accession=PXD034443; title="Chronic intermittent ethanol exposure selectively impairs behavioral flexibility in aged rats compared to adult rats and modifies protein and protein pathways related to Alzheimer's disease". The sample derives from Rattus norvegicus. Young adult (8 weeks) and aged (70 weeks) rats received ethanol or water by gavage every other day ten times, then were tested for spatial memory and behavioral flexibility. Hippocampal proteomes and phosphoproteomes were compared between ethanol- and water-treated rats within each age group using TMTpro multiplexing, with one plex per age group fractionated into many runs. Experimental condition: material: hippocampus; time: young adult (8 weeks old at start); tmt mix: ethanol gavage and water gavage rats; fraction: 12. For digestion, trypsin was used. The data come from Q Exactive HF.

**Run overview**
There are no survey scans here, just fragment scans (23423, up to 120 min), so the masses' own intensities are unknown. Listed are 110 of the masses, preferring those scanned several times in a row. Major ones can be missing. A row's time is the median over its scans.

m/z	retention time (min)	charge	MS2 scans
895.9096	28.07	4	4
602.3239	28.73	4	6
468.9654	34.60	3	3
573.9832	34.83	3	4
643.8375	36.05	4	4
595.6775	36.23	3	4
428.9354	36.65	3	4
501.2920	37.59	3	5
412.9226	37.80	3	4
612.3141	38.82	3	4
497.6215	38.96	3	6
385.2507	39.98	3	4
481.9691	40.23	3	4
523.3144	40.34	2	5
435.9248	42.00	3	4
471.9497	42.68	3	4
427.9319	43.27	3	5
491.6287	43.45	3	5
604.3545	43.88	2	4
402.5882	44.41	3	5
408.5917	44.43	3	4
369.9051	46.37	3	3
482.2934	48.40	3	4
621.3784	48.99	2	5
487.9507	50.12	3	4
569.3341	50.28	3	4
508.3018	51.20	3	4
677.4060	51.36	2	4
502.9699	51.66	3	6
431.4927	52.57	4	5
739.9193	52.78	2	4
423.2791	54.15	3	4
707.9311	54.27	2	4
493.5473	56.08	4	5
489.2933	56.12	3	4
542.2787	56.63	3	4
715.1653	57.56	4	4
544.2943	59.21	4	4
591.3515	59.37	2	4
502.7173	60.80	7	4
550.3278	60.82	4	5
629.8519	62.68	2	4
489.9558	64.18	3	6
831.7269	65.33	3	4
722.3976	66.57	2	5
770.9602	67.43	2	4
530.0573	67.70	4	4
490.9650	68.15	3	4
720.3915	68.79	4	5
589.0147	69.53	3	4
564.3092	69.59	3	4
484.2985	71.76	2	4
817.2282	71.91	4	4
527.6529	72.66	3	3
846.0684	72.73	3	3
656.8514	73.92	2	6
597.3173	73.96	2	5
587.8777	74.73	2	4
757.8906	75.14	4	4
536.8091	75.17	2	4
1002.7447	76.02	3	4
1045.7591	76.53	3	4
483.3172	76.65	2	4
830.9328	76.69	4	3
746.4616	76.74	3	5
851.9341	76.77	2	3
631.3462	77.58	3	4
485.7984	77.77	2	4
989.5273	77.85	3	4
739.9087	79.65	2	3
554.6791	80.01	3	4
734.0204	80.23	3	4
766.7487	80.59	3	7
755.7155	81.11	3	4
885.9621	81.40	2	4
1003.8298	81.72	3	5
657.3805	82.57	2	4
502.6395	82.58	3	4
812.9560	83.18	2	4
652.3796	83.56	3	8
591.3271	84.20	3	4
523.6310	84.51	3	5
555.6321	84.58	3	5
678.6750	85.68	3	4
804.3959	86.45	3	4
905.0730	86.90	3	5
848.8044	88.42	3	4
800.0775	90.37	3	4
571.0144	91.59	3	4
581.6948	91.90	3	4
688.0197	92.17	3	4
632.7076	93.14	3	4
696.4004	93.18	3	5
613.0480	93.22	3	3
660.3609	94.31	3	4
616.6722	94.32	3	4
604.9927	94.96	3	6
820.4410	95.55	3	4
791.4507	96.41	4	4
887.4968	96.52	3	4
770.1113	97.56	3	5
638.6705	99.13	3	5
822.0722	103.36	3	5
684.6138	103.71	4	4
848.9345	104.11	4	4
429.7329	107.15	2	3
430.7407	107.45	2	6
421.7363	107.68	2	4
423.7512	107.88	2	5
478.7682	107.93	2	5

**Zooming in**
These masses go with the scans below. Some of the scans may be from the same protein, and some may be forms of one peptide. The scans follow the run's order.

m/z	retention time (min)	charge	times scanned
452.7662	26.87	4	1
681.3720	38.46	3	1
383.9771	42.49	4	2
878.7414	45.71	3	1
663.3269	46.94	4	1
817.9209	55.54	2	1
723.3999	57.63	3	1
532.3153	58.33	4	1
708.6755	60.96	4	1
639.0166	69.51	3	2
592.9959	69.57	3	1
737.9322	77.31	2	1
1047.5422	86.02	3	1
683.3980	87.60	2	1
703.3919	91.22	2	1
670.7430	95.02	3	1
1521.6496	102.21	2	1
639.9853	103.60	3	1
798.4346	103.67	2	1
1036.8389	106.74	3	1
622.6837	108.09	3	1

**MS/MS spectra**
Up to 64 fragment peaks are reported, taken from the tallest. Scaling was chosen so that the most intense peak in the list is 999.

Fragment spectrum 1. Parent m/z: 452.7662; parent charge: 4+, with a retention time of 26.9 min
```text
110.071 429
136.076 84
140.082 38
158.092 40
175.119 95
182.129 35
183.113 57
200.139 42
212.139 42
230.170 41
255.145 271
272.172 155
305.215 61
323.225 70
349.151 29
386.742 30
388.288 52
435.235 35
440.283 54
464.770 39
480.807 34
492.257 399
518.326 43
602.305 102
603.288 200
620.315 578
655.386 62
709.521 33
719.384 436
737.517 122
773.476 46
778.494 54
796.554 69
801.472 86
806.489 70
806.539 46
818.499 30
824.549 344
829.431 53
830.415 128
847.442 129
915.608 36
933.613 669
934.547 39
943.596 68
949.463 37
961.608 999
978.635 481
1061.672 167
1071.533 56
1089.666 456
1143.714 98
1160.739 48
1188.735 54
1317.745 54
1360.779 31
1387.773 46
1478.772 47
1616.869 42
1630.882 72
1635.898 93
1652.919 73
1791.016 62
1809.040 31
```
Peptide candidates:
  (tmtpro)-K(tmtpro)SHQVQGYPR (99%)
Labelled peaks: immonium H at 110.07, immonium Y at 136.08, y1-NH3 at 158.09, y1 at 175.12, y2-NH3 at 255.15, y2 at 272.17, whole tag at 305.22, int QGY at 349.15, y3 at 435.24, y4 at 492.26, y5-NH3 at 603.29, y5 at 620.32, a1 at 709.52, y6 at 719.38, b1 at 737.52, a2 at 796.55, b2-H2O at 806.54, b2 at 824.55, y7-NH3 at 830.42, y7 at 847.44, a3 at 933.61, b3-H2O at 943.60, b3 at 961.61, a4 at 1061.67, y9 at 1071.53, b4 at 1089.67, a5 at 1160.74, b5 at 1188.74

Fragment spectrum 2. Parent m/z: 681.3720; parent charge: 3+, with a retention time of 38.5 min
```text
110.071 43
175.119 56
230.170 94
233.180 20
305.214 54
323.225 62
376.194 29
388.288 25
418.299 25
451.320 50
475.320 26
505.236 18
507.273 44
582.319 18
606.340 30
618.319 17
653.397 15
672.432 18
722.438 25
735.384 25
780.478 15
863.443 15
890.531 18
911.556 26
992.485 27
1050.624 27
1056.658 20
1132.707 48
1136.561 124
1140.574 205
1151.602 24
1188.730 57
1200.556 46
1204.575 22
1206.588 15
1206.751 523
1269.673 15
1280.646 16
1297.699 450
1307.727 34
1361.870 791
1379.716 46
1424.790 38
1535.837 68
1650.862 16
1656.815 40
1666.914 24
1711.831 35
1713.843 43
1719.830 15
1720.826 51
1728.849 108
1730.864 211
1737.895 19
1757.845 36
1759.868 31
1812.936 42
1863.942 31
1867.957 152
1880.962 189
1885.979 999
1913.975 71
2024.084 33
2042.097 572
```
Peptide candidates:
  (tmtpro)-SDVEQEK(tmtpro)IENSR (90%)
Labelled peaks: y1 at 175.12, whole tag at 305.21, y3 at 376.19, y4 at 505.24, b2 at 507.27, b3 at 606.34, y5 at 618.32, b4 at 735.38, b5 at 863.44, b6 at 992.49, y6 at 1050.62, y8 at 1307.73, b7 at 1424.79, y10 at 1535.84, y11 at 1650.86, b9 at 1666.91, parent at 2042.10

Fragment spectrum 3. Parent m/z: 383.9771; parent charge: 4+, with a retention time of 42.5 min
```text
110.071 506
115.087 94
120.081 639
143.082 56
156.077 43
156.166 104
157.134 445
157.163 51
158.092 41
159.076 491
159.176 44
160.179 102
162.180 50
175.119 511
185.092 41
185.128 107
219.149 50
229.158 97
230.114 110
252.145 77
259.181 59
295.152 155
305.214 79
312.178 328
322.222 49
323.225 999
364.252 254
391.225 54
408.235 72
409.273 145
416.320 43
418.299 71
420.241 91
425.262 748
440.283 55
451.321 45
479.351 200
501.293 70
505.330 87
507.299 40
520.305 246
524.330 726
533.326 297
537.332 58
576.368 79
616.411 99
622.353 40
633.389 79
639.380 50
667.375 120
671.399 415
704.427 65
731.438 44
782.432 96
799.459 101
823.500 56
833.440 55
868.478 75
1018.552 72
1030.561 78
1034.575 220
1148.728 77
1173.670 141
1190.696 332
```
Peptide candidates:
  (tmtpro)-SAALSQFVIHR (99%)
Labelled peaks: immonium H at 110.07, int AA-CO at 115.09, immonium F at 120.08, int AA at 143.08, int AL-CO at 157.13, y1-NH3 at 158.09, y1 at 175.12, int AL at 185.13, y2-NH3 at 295.15, whole tag at 305.21, y2 at 312.18, a1 at 364.25, y3-NH3 at 408.24, y3 at 425.26, y4-NH3 at 507.30, y4 at 524.33, y5 at 671.40, y6-NH3 at 782.43, y6 at 799.46, y7-H2O at 868.48

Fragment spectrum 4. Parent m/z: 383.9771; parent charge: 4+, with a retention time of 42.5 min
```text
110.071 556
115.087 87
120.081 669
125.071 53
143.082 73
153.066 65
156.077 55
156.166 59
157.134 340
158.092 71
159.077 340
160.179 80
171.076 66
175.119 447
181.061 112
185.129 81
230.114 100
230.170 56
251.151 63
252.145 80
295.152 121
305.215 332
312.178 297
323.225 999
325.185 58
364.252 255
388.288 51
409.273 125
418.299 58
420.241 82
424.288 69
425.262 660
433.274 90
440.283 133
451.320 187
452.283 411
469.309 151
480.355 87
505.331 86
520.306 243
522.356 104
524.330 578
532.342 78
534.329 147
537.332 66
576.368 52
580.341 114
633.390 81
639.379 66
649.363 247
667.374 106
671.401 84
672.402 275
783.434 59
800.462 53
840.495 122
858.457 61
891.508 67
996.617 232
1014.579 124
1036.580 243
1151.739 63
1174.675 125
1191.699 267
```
The same precursor as scan 3 and at about the same time. Recurring here: scan 3's y1, y2, y3, y4 and y5.
Peptide candidates:
  (tmtpro)-SAALSQFVIHR (99%)
Labelled peaks: immonium H at 110.07, immonium F at 120.08, y1-NH3 at 158.09, y1 at 175.12, y2-NH3 at 295.15, whole tag at 305.22, y2 at 312.18, a1 at 364.25, y3 at 425.26, y4 at 524.33, y5 at 671.40

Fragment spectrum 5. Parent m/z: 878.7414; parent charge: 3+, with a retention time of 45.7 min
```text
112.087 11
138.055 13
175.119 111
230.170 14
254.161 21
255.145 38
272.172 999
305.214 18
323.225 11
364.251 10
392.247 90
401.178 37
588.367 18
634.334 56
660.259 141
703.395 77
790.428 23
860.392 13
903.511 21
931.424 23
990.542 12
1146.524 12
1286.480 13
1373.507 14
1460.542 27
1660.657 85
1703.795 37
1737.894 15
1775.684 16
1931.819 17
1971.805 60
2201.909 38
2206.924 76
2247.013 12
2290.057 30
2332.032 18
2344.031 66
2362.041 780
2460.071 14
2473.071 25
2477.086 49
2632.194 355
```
Peptide candidates:
  (tmtpro)-SPVDSLSSSSSSYDGSDREDPR (90%)
Labelled peaks: immonium R-NH3 at 112.09, y1 at 175.12, y2-H2O at 254.16, y2-NH3 at 255.15, y2 at 272.17, whole tag at 305.21, a1 at 364.25, b1 at 392.25, int DRE at 401.18, b3 at 588.37, b4 at 703.40, b5 at 790.43, b6 at 903.51, y8 at 931.42, b7 at 990.54, b14 at 1703.80, y18 at 1931.82

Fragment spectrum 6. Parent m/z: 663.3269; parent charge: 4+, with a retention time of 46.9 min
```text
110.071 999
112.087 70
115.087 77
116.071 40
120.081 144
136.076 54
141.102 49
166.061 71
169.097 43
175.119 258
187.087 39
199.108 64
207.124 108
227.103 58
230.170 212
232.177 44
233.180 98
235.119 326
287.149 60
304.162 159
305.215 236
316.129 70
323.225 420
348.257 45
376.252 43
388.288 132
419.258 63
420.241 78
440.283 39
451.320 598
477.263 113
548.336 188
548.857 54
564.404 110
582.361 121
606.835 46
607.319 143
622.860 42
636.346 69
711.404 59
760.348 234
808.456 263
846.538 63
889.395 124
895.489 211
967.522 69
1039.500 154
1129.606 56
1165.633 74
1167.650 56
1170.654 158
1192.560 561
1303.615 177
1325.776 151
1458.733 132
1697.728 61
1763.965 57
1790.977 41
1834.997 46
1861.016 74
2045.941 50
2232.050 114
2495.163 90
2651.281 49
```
Peptide candidates: unknown

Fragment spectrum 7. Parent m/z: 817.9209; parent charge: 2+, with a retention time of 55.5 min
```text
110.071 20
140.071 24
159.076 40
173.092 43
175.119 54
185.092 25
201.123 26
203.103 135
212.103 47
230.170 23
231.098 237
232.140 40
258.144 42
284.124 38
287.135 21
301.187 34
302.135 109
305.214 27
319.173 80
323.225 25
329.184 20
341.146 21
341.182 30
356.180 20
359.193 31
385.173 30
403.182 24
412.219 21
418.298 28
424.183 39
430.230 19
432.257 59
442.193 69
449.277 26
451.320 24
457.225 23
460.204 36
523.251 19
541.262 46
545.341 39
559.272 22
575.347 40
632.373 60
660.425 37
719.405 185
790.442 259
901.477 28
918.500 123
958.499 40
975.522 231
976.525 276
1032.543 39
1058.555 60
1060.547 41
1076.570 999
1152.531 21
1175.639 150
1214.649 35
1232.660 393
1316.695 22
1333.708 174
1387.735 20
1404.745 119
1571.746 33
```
Peptide candidates:
  TEATGVTGQASSLLSGR (99%)
Labelled peaks: int TG at 159.08, int AT at 173.09, y1 at 175.12, int VT at 201.12, a2 at 203.10, b2 at 231.10, y2 at 232.14, int TGV at 258.14, b3-H2O at 284.12, int TGQ at 287.14, b3 at 302.14, y3 at 319.17, int ATGV at 329.18, int TGVT at 359.19, b4-H2O at 385.17, b4 at 403.18, y4 at 432.26, b5-H2O at 442.19, b5 at 460.20, b6-H2O at 541.26, y5 at 545.34, b6 at 559.27, y6 at 632.37, y7 at 719.41, y8 at 790.44, y9-NH3 at 901.48, y9 at 918.50, y10-NH3 at 958.50, y10 at 975.52, y10 iso1 at 976.53, y11-H2O at 1058.56, y11 at 1076.57, y12 at 1175.64, y13-H2O at 1214.65, y13 at 1232.66, y14 at 1333.71, y15 at 1404.75

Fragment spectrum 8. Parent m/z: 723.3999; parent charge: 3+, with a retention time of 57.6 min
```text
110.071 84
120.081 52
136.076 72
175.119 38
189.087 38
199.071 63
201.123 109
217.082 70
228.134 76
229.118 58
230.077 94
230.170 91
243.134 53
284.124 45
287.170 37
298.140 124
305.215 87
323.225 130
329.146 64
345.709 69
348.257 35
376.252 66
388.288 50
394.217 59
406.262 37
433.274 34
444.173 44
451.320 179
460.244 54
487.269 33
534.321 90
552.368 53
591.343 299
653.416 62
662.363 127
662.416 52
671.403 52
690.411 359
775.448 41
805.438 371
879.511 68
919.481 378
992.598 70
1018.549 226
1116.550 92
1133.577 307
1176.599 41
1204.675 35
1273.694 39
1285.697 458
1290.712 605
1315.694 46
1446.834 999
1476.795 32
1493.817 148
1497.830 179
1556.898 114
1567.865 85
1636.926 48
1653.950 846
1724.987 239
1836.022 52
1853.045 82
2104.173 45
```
Peptide candidates:
  DTVQAPPVRPDLPETTK(tmtpro) (99%)
Labelled peaks: a2 at 189.09, b2-H2O at 199.07, b2 at 217.08, b3-H2O at 298.14, whole tag at 305.22, y1 at 451.32, y2 at 552.37, y3 at 653.42, int PPVRPD at 662.36, y5 at 879.51, y6 at 992.60, b11 at 1176.60, y8 at 1204.68, y11 at 1556.90, y12-NH3 at 1636.93, y12 at 1653.95, y13 at 1724.99, y14-NH3 at 1836.02, y14 at 1853.05

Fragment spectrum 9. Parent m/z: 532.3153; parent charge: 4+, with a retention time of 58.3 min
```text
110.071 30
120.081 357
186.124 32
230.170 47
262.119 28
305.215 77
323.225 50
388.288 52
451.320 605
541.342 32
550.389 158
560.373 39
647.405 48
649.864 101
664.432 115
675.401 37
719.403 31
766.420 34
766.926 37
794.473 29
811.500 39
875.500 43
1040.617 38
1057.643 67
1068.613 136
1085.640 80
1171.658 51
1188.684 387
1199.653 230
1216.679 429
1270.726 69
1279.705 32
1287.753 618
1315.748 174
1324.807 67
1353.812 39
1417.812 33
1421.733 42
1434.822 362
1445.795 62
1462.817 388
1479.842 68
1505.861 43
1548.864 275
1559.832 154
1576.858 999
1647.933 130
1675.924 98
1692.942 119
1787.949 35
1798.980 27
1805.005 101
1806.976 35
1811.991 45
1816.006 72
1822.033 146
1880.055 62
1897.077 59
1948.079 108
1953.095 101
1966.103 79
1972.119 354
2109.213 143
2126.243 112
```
Peptide candidates:
  (tmtpro)-REERPLMVFNVK(tmtpro) (99%)
Labelled peaks: immonium F at 120.08, int FN at 262.12, whole tag at 305.22, y1 at 451.32, y2 at 550.39, y3-NH3 at 647.41, b8-NH3++ at 649.86, y3 at 664.43, b3 at 719.40, y4-NH3 at 794.47, y4 at 811.50, b4 at 875.50, a6 at 1057.64, b6-NH3 at 1068.61, b6 at 1085.64, a7 at 1188.68, b7-NH3 at 1199.65, b7 at 1216.68, a8 at 1287.75, b8 at 1315.75, a9 at 1434.82, b9-NH3 at 1445.80, b9 at 1462.82, a10 at 1548.86, b10-NH3 at 1559.83, b10 at 1576.86, y11-H2O at 1647.93, b11 at 1675.92, parent at 2126.24

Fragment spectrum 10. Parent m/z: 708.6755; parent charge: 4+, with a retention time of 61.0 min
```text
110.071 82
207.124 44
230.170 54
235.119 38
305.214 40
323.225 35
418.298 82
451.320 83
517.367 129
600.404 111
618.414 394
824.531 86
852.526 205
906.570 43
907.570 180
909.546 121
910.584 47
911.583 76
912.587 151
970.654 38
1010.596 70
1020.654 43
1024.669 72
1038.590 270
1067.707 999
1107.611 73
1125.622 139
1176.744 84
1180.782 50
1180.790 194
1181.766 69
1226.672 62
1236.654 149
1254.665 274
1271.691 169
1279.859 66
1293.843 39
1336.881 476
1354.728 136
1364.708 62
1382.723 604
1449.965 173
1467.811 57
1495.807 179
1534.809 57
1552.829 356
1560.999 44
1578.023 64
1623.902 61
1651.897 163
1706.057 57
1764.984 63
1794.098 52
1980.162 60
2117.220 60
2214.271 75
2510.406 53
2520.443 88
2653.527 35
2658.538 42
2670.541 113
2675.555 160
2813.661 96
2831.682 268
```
Peptide candidates:
  (tmtpro)-LVTPHGESEQIGVIPSK(tmtpro)K(tmtpro) (99%)
Labelled peaks: immonium H at 110.07, int PH-CO at 207.12, int PH at 235.12, whole tag at 305.21, b1 at 418.30, y1 at 451.32, b2 at 517.37, b3-H2O at 600.40, b3 at 618.41, a5 at 824.53, b5 at 852.53, b6 at 909.55, y3 at 970.65, a7 at 1010.60, b7 at 1038.59, y4 at 1067.71, b8-H2O at 1107.61, b8 at 1125.62, y5 at 1180.79, a9 at 1226.67, b9-H2O at 1236.65, b9 at 1254.67, y6 at 1279.86, y7 at 1336.88, a10 at 1354.73, b10-H2O at 1364.71, b10 at 1382.72, y8 at 1449.97, a11 at 1467.81, b11 at 1495.81, b12-H2O at 1534.81, b12 at 1552.83, y9-NH3 at 1561.00, y9 at 1578.02, a13 at 1623.90, b13 at 1651.90, b14 at 1764.98, y11 at 1794.10, y13 at 1980.16, y14 at 2117.22, y15 at 2214.27, parent at 2831.68

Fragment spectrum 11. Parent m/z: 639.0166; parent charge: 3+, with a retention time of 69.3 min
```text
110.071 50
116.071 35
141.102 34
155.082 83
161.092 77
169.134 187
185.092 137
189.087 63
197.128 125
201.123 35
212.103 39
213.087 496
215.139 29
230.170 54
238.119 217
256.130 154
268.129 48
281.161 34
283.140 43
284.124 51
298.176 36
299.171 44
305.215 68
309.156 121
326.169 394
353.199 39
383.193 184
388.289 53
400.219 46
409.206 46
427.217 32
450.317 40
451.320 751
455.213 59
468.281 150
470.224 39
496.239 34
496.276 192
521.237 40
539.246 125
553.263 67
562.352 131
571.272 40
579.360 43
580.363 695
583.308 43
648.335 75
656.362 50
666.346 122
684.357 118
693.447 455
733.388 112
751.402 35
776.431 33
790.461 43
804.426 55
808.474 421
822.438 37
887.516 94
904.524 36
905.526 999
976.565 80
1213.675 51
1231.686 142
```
Peptide candidates:
  TSPVEGLPGTAPDLEK(tmtpro) (99%)
Labelled peaks: int PG at 155.08, a2 at 161.09, int PV-CO at 169.13, int SP at 185.09, b2 at 189.09, int PV at 197.13, int PD at 213.09, int PGT-H2O at 238.12, int PGT at 256.13, b3-H2O at 268.13, int APD at 284.12, whole tag at 305.22, int PVE at 326.17, int PVEG at 383.19, y1 at 451.32, int PDLE at 455.21, b5-H2O at 496.24, int PVEGL at 496.28, int PGTAPD at 539.25, b6-H2O at 553.26, y2-H2O at 562.35, b6 at 571.27, y2 at 580.36, a7 at 656.36, b7-H2O at 666.35, b7 at 684.36, y3 at 693.45, y4-H2O at 790.46, y4 at 808.47, y5-H2O at 887.52, y5 at 905.53, y6 at 976.57, y9-H2O at 1213.68, y9 at 1231.69

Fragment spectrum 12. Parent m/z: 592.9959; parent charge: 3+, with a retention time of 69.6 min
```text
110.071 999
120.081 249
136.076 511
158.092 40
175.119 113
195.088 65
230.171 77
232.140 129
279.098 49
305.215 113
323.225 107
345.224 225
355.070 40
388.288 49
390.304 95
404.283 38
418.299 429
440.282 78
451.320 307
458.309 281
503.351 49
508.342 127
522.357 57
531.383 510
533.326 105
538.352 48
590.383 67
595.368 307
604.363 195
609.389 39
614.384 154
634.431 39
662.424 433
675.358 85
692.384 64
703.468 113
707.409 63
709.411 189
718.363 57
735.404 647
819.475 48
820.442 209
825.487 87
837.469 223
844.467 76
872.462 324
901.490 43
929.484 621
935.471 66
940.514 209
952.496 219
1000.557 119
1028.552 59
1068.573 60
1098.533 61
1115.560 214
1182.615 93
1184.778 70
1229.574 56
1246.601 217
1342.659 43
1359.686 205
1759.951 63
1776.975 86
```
Peptide candidates:
  (tmtpro)-IIMYDQNHLLGR (99%)
Labelled peaks: immonium H at 110.07, immonium Y at 136.08, y1-NH3 at 158.09, y1 at 175.12, y2 at 232.14, int YD at 279.10, whole tag at 305.22, y3 at 345.22, a1 at 390.30, b1 at 418.30, y4 at 458.31, b2 at 531.38, y5 at 595.37, a3 at 634.43, b3 at 662.42, y6-NH3 at 692.38, y6 at 709.41, y7-NH3 at 820.44, b4 at 825.49, y7 at 837.47, y8-NH3 at 935.47, b5 at 940.51, y8 at 952.50, b6 at 1068.57, y9-NH3 at 1098.53, y9 at 1115.56, b7 at 1182.62, y10-NH3 at 1229.57, y10 at 1246.60, y11-NH3 at 1342.66, y11 at 1359.69, parent at 1776.98

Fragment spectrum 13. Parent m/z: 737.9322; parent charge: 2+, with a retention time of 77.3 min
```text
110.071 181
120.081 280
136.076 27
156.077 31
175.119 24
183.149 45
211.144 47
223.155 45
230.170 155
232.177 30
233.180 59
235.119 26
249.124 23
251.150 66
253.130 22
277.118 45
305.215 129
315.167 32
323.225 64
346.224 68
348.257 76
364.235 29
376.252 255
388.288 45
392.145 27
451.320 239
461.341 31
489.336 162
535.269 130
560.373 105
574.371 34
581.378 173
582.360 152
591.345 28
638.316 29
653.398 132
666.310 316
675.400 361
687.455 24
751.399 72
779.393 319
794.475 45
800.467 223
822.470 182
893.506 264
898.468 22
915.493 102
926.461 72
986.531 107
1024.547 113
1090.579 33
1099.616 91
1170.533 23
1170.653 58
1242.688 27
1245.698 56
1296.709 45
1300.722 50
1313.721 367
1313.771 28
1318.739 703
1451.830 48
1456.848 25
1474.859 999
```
Peptide candidates:
  (tmtpro)-ALADFAMK(tmtpro) (99%)
Labelled peaks: immonium F at 120.08, whole tag at 305.22, a1 at 348.26, b1 at 376.25, y1 at 451.32, a2 at 461.34, b2 at 489.34, b3 at 560.37, y2 at 582.36, y3 at 653.40, b4 at 675.40, a5 at 794.48, y4 at 800.47, b5 at 822.47, b6 at 893.51, y5-NH3 at 898.47, y5 at 915.49, y6 at 986.53, b7 at 1024.55, y7 at 1099.62, parent at 1474.86

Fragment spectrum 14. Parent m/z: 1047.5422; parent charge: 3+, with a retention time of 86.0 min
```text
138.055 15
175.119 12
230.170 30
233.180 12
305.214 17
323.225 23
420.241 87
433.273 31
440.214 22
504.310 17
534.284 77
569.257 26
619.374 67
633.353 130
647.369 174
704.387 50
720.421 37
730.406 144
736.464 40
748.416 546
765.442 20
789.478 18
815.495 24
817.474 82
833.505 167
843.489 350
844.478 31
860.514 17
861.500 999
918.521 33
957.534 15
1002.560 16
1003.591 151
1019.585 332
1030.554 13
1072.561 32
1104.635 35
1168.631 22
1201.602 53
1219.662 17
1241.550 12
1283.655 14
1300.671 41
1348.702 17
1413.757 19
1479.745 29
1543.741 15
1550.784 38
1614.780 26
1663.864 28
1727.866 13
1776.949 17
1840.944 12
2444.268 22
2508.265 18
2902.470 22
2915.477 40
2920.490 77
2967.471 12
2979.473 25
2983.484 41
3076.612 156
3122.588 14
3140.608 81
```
Peptide candidates:
  (tmtpro)-QAEPLNDEVLLAMEDM(ox)GLDK(tmtpro)ER (99%)
Labelled peaks: y1 at 175.12, whole tag at 305.21, b1 at 433.27, int PLND at 440.21, b2 at 504.31, int PLNDE at 569.26, b3 at 633.35, b4 at 730.41, y3 at 736.46, a5 at 815.50, b5 at 843.49, b6 at 957.53, y6-H2O at 1003.59, b7 at 1072.56, y7-CH4SO at 1104.64, y7 at 1168.63, b8 at 1201.60, y8-CH4SO at 1219.66, y8 at 1283.66, b9 at 1300.67, y9-CH4SO at 1348.70, b10 at 1413.76, y10-CH4SO at 1479.75, y10 at 1543.74, y11-CH4SO at 1550.78, y11 at 1614.78, y12-CH4SO at 1663.86, y12 at 1727.87, y13-CH4SO at 1776.95, y13 at 1840.94, y19-CH4SO at 2444.27, y19 at 2508.27, parent at 3140.61

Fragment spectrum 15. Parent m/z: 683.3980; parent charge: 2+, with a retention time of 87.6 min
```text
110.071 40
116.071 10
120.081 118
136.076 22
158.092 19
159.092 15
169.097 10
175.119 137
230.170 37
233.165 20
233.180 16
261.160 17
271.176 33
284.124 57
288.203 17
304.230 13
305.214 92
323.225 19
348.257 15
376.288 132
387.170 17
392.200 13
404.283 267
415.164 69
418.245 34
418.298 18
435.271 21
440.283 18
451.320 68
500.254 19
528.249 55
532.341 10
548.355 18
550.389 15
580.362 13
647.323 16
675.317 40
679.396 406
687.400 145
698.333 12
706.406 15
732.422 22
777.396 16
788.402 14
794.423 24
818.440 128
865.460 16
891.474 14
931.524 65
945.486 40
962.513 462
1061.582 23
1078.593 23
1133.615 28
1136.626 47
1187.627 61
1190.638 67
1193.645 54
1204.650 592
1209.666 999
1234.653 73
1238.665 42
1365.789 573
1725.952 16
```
Peptide candidates:
  (tmtpro)-VPADMIFLR (99%)
Labelled peaks: immonium F at 120.08, y1-NH3 at 158.09, y1 at 175.12, y2-NH3 at 271.18, int PAD at 284.12, y2 at 288.20, whole tag at 305.21, a1 at 376.29, int MIF at 392.20, b1 at 404.28, int PADM at 415.16, y3-NH3 at 418.25, y3 at 435.27, int PADMI at 528.25, y4 at 548.36, int PADMIF at 675.32, y5 at 679.40, b4 at 687.40, y6-NH3 at 777.40, y6 at 794.42, b5 at 818.44, y7 at 865.46, b6 at 931.52, y8-NH3 at 945.49, y8 at 962.51, b7 at 1078.59, parent at 1365.79

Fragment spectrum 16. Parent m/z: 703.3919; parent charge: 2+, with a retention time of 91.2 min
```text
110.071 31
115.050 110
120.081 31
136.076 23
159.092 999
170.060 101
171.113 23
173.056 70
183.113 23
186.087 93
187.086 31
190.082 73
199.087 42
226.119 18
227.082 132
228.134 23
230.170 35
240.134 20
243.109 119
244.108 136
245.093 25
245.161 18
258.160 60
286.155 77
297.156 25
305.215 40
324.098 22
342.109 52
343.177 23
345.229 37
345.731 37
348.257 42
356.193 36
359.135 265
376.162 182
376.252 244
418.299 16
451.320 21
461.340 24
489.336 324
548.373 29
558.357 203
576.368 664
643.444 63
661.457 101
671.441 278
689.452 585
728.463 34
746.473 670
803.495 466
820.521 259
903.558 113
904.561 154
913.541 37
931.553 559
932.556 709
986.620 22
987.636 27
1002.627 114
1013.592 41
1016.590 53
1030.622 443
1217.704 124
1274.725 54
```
Peptide candidates:
  (tmtpro)-ALSLGGQVWGN (99%)
Labelled peaks: y1-H2O at 115.05, immonium W at 159.09, int LG at 171.11, y2-NH3 at 173.06, int GQ at 186.09, y2 at 190.08, int QV at 228.13, int GGQ at 243.11, int WG at 244.11, int VW-CO at 258.16, int VW at 286.16, whole tag at 305.22, int VWG at 343.18, a1 at 348.26, int LGGQ at 356.19, y3-NH3 at 359.14, y3 at 376.16, b1 at 376.25, a2 at 461.34, b2 at 489.34, a3 at 548.37, b3-H2O at 558.36, b3 at 576.37, a4 at 661.46, b4-H2O at 671.44, b4 at 689.45, b5-H2O at 728.46, b5 at 746.47, b6 at 803.50, a7 at 903.56, b7-H2O at 913.54, b7 at 931.55, a8 at 1002.63, b8-NH3 at 1013.59, b8 at 1030.62

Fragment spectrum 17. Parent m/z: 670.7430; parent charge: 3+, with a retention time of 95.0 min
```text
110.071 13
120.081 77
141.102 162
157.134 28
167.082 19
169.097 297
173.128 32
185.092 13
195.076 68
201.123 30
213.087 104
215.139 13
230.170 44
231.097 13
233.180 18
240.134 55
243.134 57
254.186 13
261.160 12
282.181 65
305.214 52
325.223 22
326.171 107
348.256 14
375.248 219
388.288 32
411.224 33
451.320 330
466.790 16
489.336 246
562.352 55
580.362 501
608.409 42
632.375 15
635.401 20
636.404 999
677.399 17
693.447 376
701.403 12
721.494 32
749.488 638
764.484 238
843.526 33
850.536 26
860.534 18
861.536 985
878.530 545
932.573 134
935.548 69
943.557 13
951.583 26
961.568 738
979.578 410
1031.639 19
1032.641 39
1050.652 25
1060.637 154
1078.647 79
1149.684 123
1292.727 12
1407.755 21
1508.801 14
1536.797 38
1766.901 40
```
Peptide candidates:
  (tmtpro)-ALFLETVAPAIEK(tmtpro) (99%)
Labelled peaks: immonium F at 120.08, int AP-CO at 141.10, int AP at 169.10, int TV-CO at 173.13, int TV at 201.12, int ET-H2O at 213.09, int LE-CO at 215.14, int ET at 231.10, int APA at 240.13, int LE at 243.13, int LF at 261.16, int PAI at 282.18, whole tag at 305.21, a1 at 348.26, int PAIE at 411.22, y1 at 451.32, y6++ at 466.79, b2 at 489.34, y2-H2O at 562.35, y2 at 580.36, a3 at 608.41, b3 at 636.40, y3 at 693.45, a4 at 721.49, b4 at 749.49, y4 at 764.48, y5-H2O at 843.53, a5 at 850.54, y5 at 861.54, b5 at 878.53, y6 at 932.57, a6 at 951.58, b6-H2O at 961.57, b6 at 979.58, y7 at 1031.64, a7 at 1050.65, b7-H2O at 1060.64, b7 at 1078.65, b8 at 1149.68

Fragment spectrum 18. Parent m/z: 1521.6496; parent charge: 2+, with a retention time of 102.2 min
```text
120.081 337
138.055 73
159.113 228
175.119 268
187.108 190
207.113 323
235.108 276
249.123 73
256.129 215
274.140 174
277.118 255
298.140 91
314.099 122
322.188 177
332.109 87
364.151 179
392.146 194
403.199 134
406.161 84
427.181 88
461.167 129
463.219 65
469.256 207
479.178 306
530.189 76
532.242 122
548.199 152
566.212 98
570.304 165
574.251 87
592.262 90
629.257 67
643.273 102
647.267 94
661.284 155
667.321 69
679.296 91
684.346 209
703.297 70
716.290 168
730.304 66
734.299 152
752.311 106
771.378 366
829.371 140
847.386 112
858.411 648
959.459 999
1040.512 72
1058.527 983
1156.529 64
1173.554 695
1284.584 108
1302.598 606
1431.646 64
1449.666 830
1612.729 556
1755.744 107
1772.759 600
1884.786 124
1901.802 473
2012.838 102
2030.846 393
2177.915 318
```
Peptide candidates:
  SVSFEDSLFEEC(cam)YFEDVTSSNTFFR (99%)
Labelled peaks: immonium F at 120.08, a2 at 159.11, y1 at 175.12, b2 at 187.11, int SF-CO at 207.11, int SF at 235.11, int TF at 249.12, b3-H2O at 256.13, b3 at 274.14, int FE at 277.12, int EDS-H2O at 314.10, y2 at 322.19, int EDS at 332.11, int SFE at 364.15, int FED at 392.15, b4-H2O at 403.20, int FEE at 406.16, int VSFE at 463.22, y3 at 469.26, int SFED at 479.18, b5-H2O at 532.24, y4 at 570.30, b6-H2O at 647.27, y5-NH3 at 667.32, y5 at 684.35, b7-H2O at 734.30, b7 at 752.31, y6 at 771.38, b8-H2O at 847.39, y7 at 858.41, y8 at 959.46, y9-H2O at 1040.51, y9 at 1058.53, y10-NH3 at 1156.53, y10 at 1173.55, y11-H2O at 1284.58, y11 at 1302.60, y12-H2O at 1431.65, y12 at 1449.67, y13 at 1612.73, y14-NH3 at 1755.74, y14 at 1772.76, y15-NH3 at 1884.79, y15 at 1901.80, y16-H2O at 2012.84, y16 at 2030.85, y17 at 2177.92

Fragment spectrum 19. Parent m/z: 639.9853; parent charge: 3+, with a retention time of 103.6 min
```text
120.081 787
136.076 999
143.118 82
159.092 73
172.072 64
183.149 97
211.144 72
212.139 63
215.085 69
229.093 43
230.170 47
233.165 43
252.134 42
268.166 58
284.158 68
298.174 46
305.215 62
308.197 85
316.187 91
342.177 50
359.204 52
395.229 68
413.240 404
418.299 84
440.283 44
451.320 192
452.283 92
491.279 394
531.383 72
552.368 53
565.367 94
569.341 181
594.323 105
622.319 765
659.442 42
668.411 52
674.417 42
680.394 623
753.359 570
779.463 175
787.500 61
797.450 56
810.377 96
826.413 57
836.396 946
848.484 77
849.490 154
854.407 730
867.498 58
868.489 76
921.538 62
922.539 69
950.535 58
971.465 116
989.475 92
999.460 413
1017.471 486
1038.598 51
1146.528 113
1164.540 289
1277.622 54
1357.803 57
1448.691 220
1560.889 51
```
Peptide candidates:
  (tmtpro)-GEMMTYFLNGGPPLS (99%)
Labelled peaks: immonium F at 120.08, immonium Y at 136.08, int NG at 172.07, int PL-CO at 183.15, int PL at 211.14, int NGG at 229.09, int GPP at 252.13, y3-H2O at 298.17, whole tag at 305.22, int PPL at 308.20, y3 at 316.19, int LNGG at 342.18, y4-H2O at 395.23, y4 at 413.24, b2 at 491.28, a3 at 594.32, b3 at 622.32, b4 at 753.36, a5 at 826.41, b5-H2O at 836.40, b5 at 854.41, a6 at 989.48, b6-H2O at 999.46, b6 at 1017.47, b7-H2O at 1146.53, b7 at 1164.54, b8 at 1277.62, b10 at 1448.69

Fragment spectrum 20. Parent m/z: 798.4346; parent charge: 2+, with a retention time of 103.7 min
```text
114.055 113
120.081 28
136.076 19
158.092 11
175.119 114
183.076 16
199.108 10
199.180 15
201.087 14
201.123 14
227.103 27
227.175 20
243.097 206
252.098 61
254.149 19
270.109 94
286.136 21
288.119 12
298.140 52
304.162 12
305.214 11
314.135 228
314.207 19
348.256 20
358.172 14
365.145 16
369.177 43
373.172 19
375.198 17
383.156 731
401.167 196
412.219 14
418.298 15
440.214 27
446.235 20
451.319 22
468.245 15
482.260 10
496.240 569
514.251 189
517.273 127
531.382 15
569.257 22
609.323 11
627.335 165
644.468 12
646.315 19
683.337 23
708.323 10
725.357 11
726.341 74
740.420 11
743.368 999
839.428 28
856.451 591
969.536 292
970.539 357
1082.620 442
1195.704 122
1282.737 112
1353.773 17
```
Peptide candidates:
  (ac)-AEASLLLLPEAAAER (99%)
Labelled peaks: b1 at 114.06, y1-NH3 at 158.09, y1 at 175.12, int EA-H2O at 183.08, int PE-CO at 199.11, int LL-CO at 199.18, int EA at 201.09, int SL at 201.12, int PE at 227.10, int LL at 227.18, b2 at 243.10, int EAS-H2O at 270.11, a3 at 286.14, int EAS at 288.12, int PEA at 298.14, y2 at 304.16, b3 at 314.14, int SLL at 314.21, y3-NH3 at 358.17, int PEAA at 369.18, a4 at 373.17, y3 at 375.20, b4-H2O at 383.16, b4 at 401.17, int PEAAA at 440.21, y4 at 446.24, b5-H2O at 496.24, b5 at 514.25, y5 at 517.27, int PEAAAE at 569.26, b6-H2O at 609.32, b6 at 627.34, y6 at 646.32, y7-H2O at 725.36, y7-NH3 at 726.34, b7 at 740.42, y7 at 743.37, y8-NH3 at 839.43, y8 at 856.45, y9 at 969.54, y9 iso1 at 970.54, y10 at 1082.62, y11 at 1195.70, y12 at 1282.74, y13 at 1353.77

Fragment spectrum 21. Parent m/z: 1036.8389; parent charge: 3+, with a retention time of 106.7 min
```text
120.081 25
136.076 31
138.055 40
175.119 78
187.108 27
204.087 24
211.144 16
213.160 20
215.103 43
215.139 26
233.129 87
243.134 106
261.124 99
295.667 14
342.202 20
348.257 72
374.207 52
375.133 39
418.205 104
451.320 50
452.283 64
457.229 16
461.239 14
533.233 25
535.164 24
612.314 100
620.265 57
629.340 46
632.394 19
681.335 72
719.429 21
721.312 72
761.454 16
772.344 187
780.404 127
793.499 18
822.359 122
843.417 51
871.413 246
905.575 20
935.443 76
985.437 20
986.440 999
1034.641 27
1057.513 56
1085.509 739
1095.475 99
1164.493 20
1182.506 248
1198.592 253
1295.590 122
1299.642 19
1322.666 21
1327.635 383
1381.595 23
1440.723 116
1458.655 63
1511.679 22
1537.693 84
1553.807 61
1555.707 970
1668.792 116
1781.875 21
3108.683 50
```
Peptide candidates:
  (tmtpro)-FC(cam)C(cam)VDVLEILPYLSC(cam)LTTSDQDR (99%)
Labelled peaks: immonium F at 120.08, immonium Y at 136.08, y1 at 175.12, int VD-CO at 187.11, int LP at 211.14, int VL at 213.16, int VD at 215.10, int LT at 215.14, int PY-CO at 233.13, int LE at 243.13, int PY at 261.12, int VLE at 342.20, int LPY at 374.21, int C(cam)VD at 375.13, y3 at 418.21, b1 at 452.28, int DVLE at 457.23, int PYLS at 461.24, y4 at 533.23, int C(cam)C(cam)VD at 535.16, b2 at 612.31, y5 at 620.27, y6 at 721.31, b3 at 772.34, y7 at 822.36, a4 at 843.42, b4 at 871.41, y8 at 935.44, b5 at 986.44, a6 at 1057.51, b6 at 1085.51, y9 at 1095.48, y10-H2O at 1164.49, y10 at 1182.51, b7 at 1198.59, y11 at 1295.59, a8 at 1299.64, b8 at 1327.64, b9 at 1440.72, y12 at 1458.66, y13-H2O at 1537.69, b10 at 1553.81, y13 at 1555.71, y14 at 1668.79, y15 at 1781.88

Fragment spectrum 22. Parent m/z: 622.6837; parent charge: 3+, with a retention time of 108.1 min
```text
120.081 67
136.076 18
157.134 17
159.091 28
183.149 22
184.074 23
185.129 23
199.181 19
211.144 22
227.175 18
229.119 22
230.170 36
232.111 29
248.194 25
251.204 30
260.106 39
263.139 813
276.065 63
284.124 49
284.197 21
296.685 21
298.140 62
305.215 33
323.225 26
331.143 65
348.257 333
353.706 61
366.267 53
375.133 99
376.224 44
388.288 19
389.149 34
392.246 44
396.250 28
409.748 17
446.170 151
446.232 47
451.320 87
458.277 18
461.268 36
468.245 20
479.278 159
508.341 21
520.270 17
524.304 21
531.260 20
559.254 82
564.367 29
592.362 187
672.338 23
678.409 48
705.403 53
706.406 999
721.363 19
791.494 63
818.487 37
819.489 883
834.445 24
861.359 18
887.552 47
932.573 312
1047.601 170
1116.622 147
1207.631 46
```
Peptide candidates:
  (tmtpro)-SSLNIIDC(cam)VAILPF (99%)
Labelled peaks: immonium F at 120.08, int AI-CO at 157.13, int LP-CO at 183.15, int AI at 185.13, int II-CO at 199.18, int LP at 211.14, int II at 227.18, int ID at 229.12, int C(cam)V-CO at 232.11, int C(cam)V at 260.11, y2 at 263.14, int DC(cam) at 276.07, int VAI at 284.20, whole tag at 305.22, int C(cam)VA at 331.14, int DC(cam)V at 375.13, y3 at 376.22, int IDC(cam) at 389.15, b1 at 392.25, int DC(cam)VA at 446.17, b2-H2O at 461.27, b2 at 479.28, a3 at 564.37, b3 at 592.36, a4 at 678.41, b4 at 706.41, a5 at 791.49, b5 at 819.49, b6 at 932.57, b7 at 1047.60, b8 at 1207.63

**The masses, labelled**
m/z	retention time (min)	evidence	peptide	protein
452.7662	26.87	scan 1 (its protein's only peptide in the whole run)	(tmtpro)-K(tmtpro)SHQVQGYPR	Plekha5 (rests on one peptide)
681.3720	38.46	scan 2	(tmtpro)-SDVEQEK(tmtpro)IENSR	Ehbp1
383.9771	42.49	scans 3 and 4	(tmtpro)-SAALSQFVIHR	Atp9a
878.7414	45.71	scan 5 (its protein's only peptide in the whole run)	(tmtpro)-SPVDSLSSSSSSYDGSDREDPR	Mef2a (rests on one peptide)
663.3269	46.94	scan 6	no label	-
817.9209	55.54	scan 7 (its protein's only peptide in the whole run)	TEATGVTGQASSLLSGR	Col18a1 (rests on one peptide)
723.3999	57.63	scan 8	DTVQAPPVRPDLPETTK(tmtpro)	Fmn2
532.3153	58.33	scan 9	(tmtpro)-REERPLMVFNVK(tmtpro)	Fam171a2
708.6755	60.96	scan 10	(tmtpro)-LVTPHGESEQIGVIPSK(tmtpro)K(tmtpro)	Dlg3
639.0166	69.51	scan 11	TSPVEGLPGTAPDLEK(tmtpro)	Atp2b2
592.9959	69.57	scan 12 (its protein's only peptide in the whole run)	(tmtpro)-IIMYDQNHLLGR	Ctr9 (rests on one peptide)
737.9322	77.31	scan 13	(tmtpro)-ALADFAMK(tmtpro)	Adcy5
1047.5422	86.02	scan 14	(tmtpro)-QAEPLNDEVLLAMEDM(ox)GLDK(tmtpro)ER	Sik3
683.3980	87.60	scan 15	(tmtpro)-VPADMIFLR	Atp9a
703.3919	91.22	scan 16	(tmtpro)-ALSLGGQVWGN	Sv2a
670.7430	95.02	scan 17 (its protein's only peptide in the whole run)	(tmtpro)-ALFLETVAPAIEK(tmtpro)	Mrpl41 (rests on one peptide)
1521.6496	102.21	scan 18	SVSFEDSLFEEC(cam)YFEDVTSSNTFFR	Sv2a
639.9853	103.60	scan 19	(tmtpro)-GEMMTYFLNGGPPLS	Adcy5
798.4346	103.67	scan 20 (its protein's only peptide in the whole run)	(ac)-AEASLLLLPEAAAER	Cog3 (rests on one peptide)
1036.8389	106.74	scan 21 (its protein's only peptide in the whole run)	(tmtpro)-FC(cam)C(cam)VDVLEILPYLSC(cam)LTTSDQDR	Mavs (rests on one peptide)
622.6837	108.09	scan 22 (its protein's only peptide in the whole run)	(tmtpro)-SSLNIIDC(cam)VAILPF	Kcnc3 (rests on one peptide)

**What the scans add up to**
- Scans 3, 4 and 15: 2 peptides of Phospholipid-transporting ATPase (Atp9a, A0A8I6GI47). These scans cover residues 227-235 and 897-907 of its 1105 residues.
- Scans 13 and 19: 2 peptides of Adenylate cyclase type 5 (Adcy5, Q04400). These scans cover residues 1151-1158 and 1248-1262 of its 1262 residues.
- Scans 16 and 18: 2 peptides of Synaptic vesicle glycoprotein 2A (Sv2a, Q02563). These scans cover residues 424-434 and 523-547 of its 742 residues.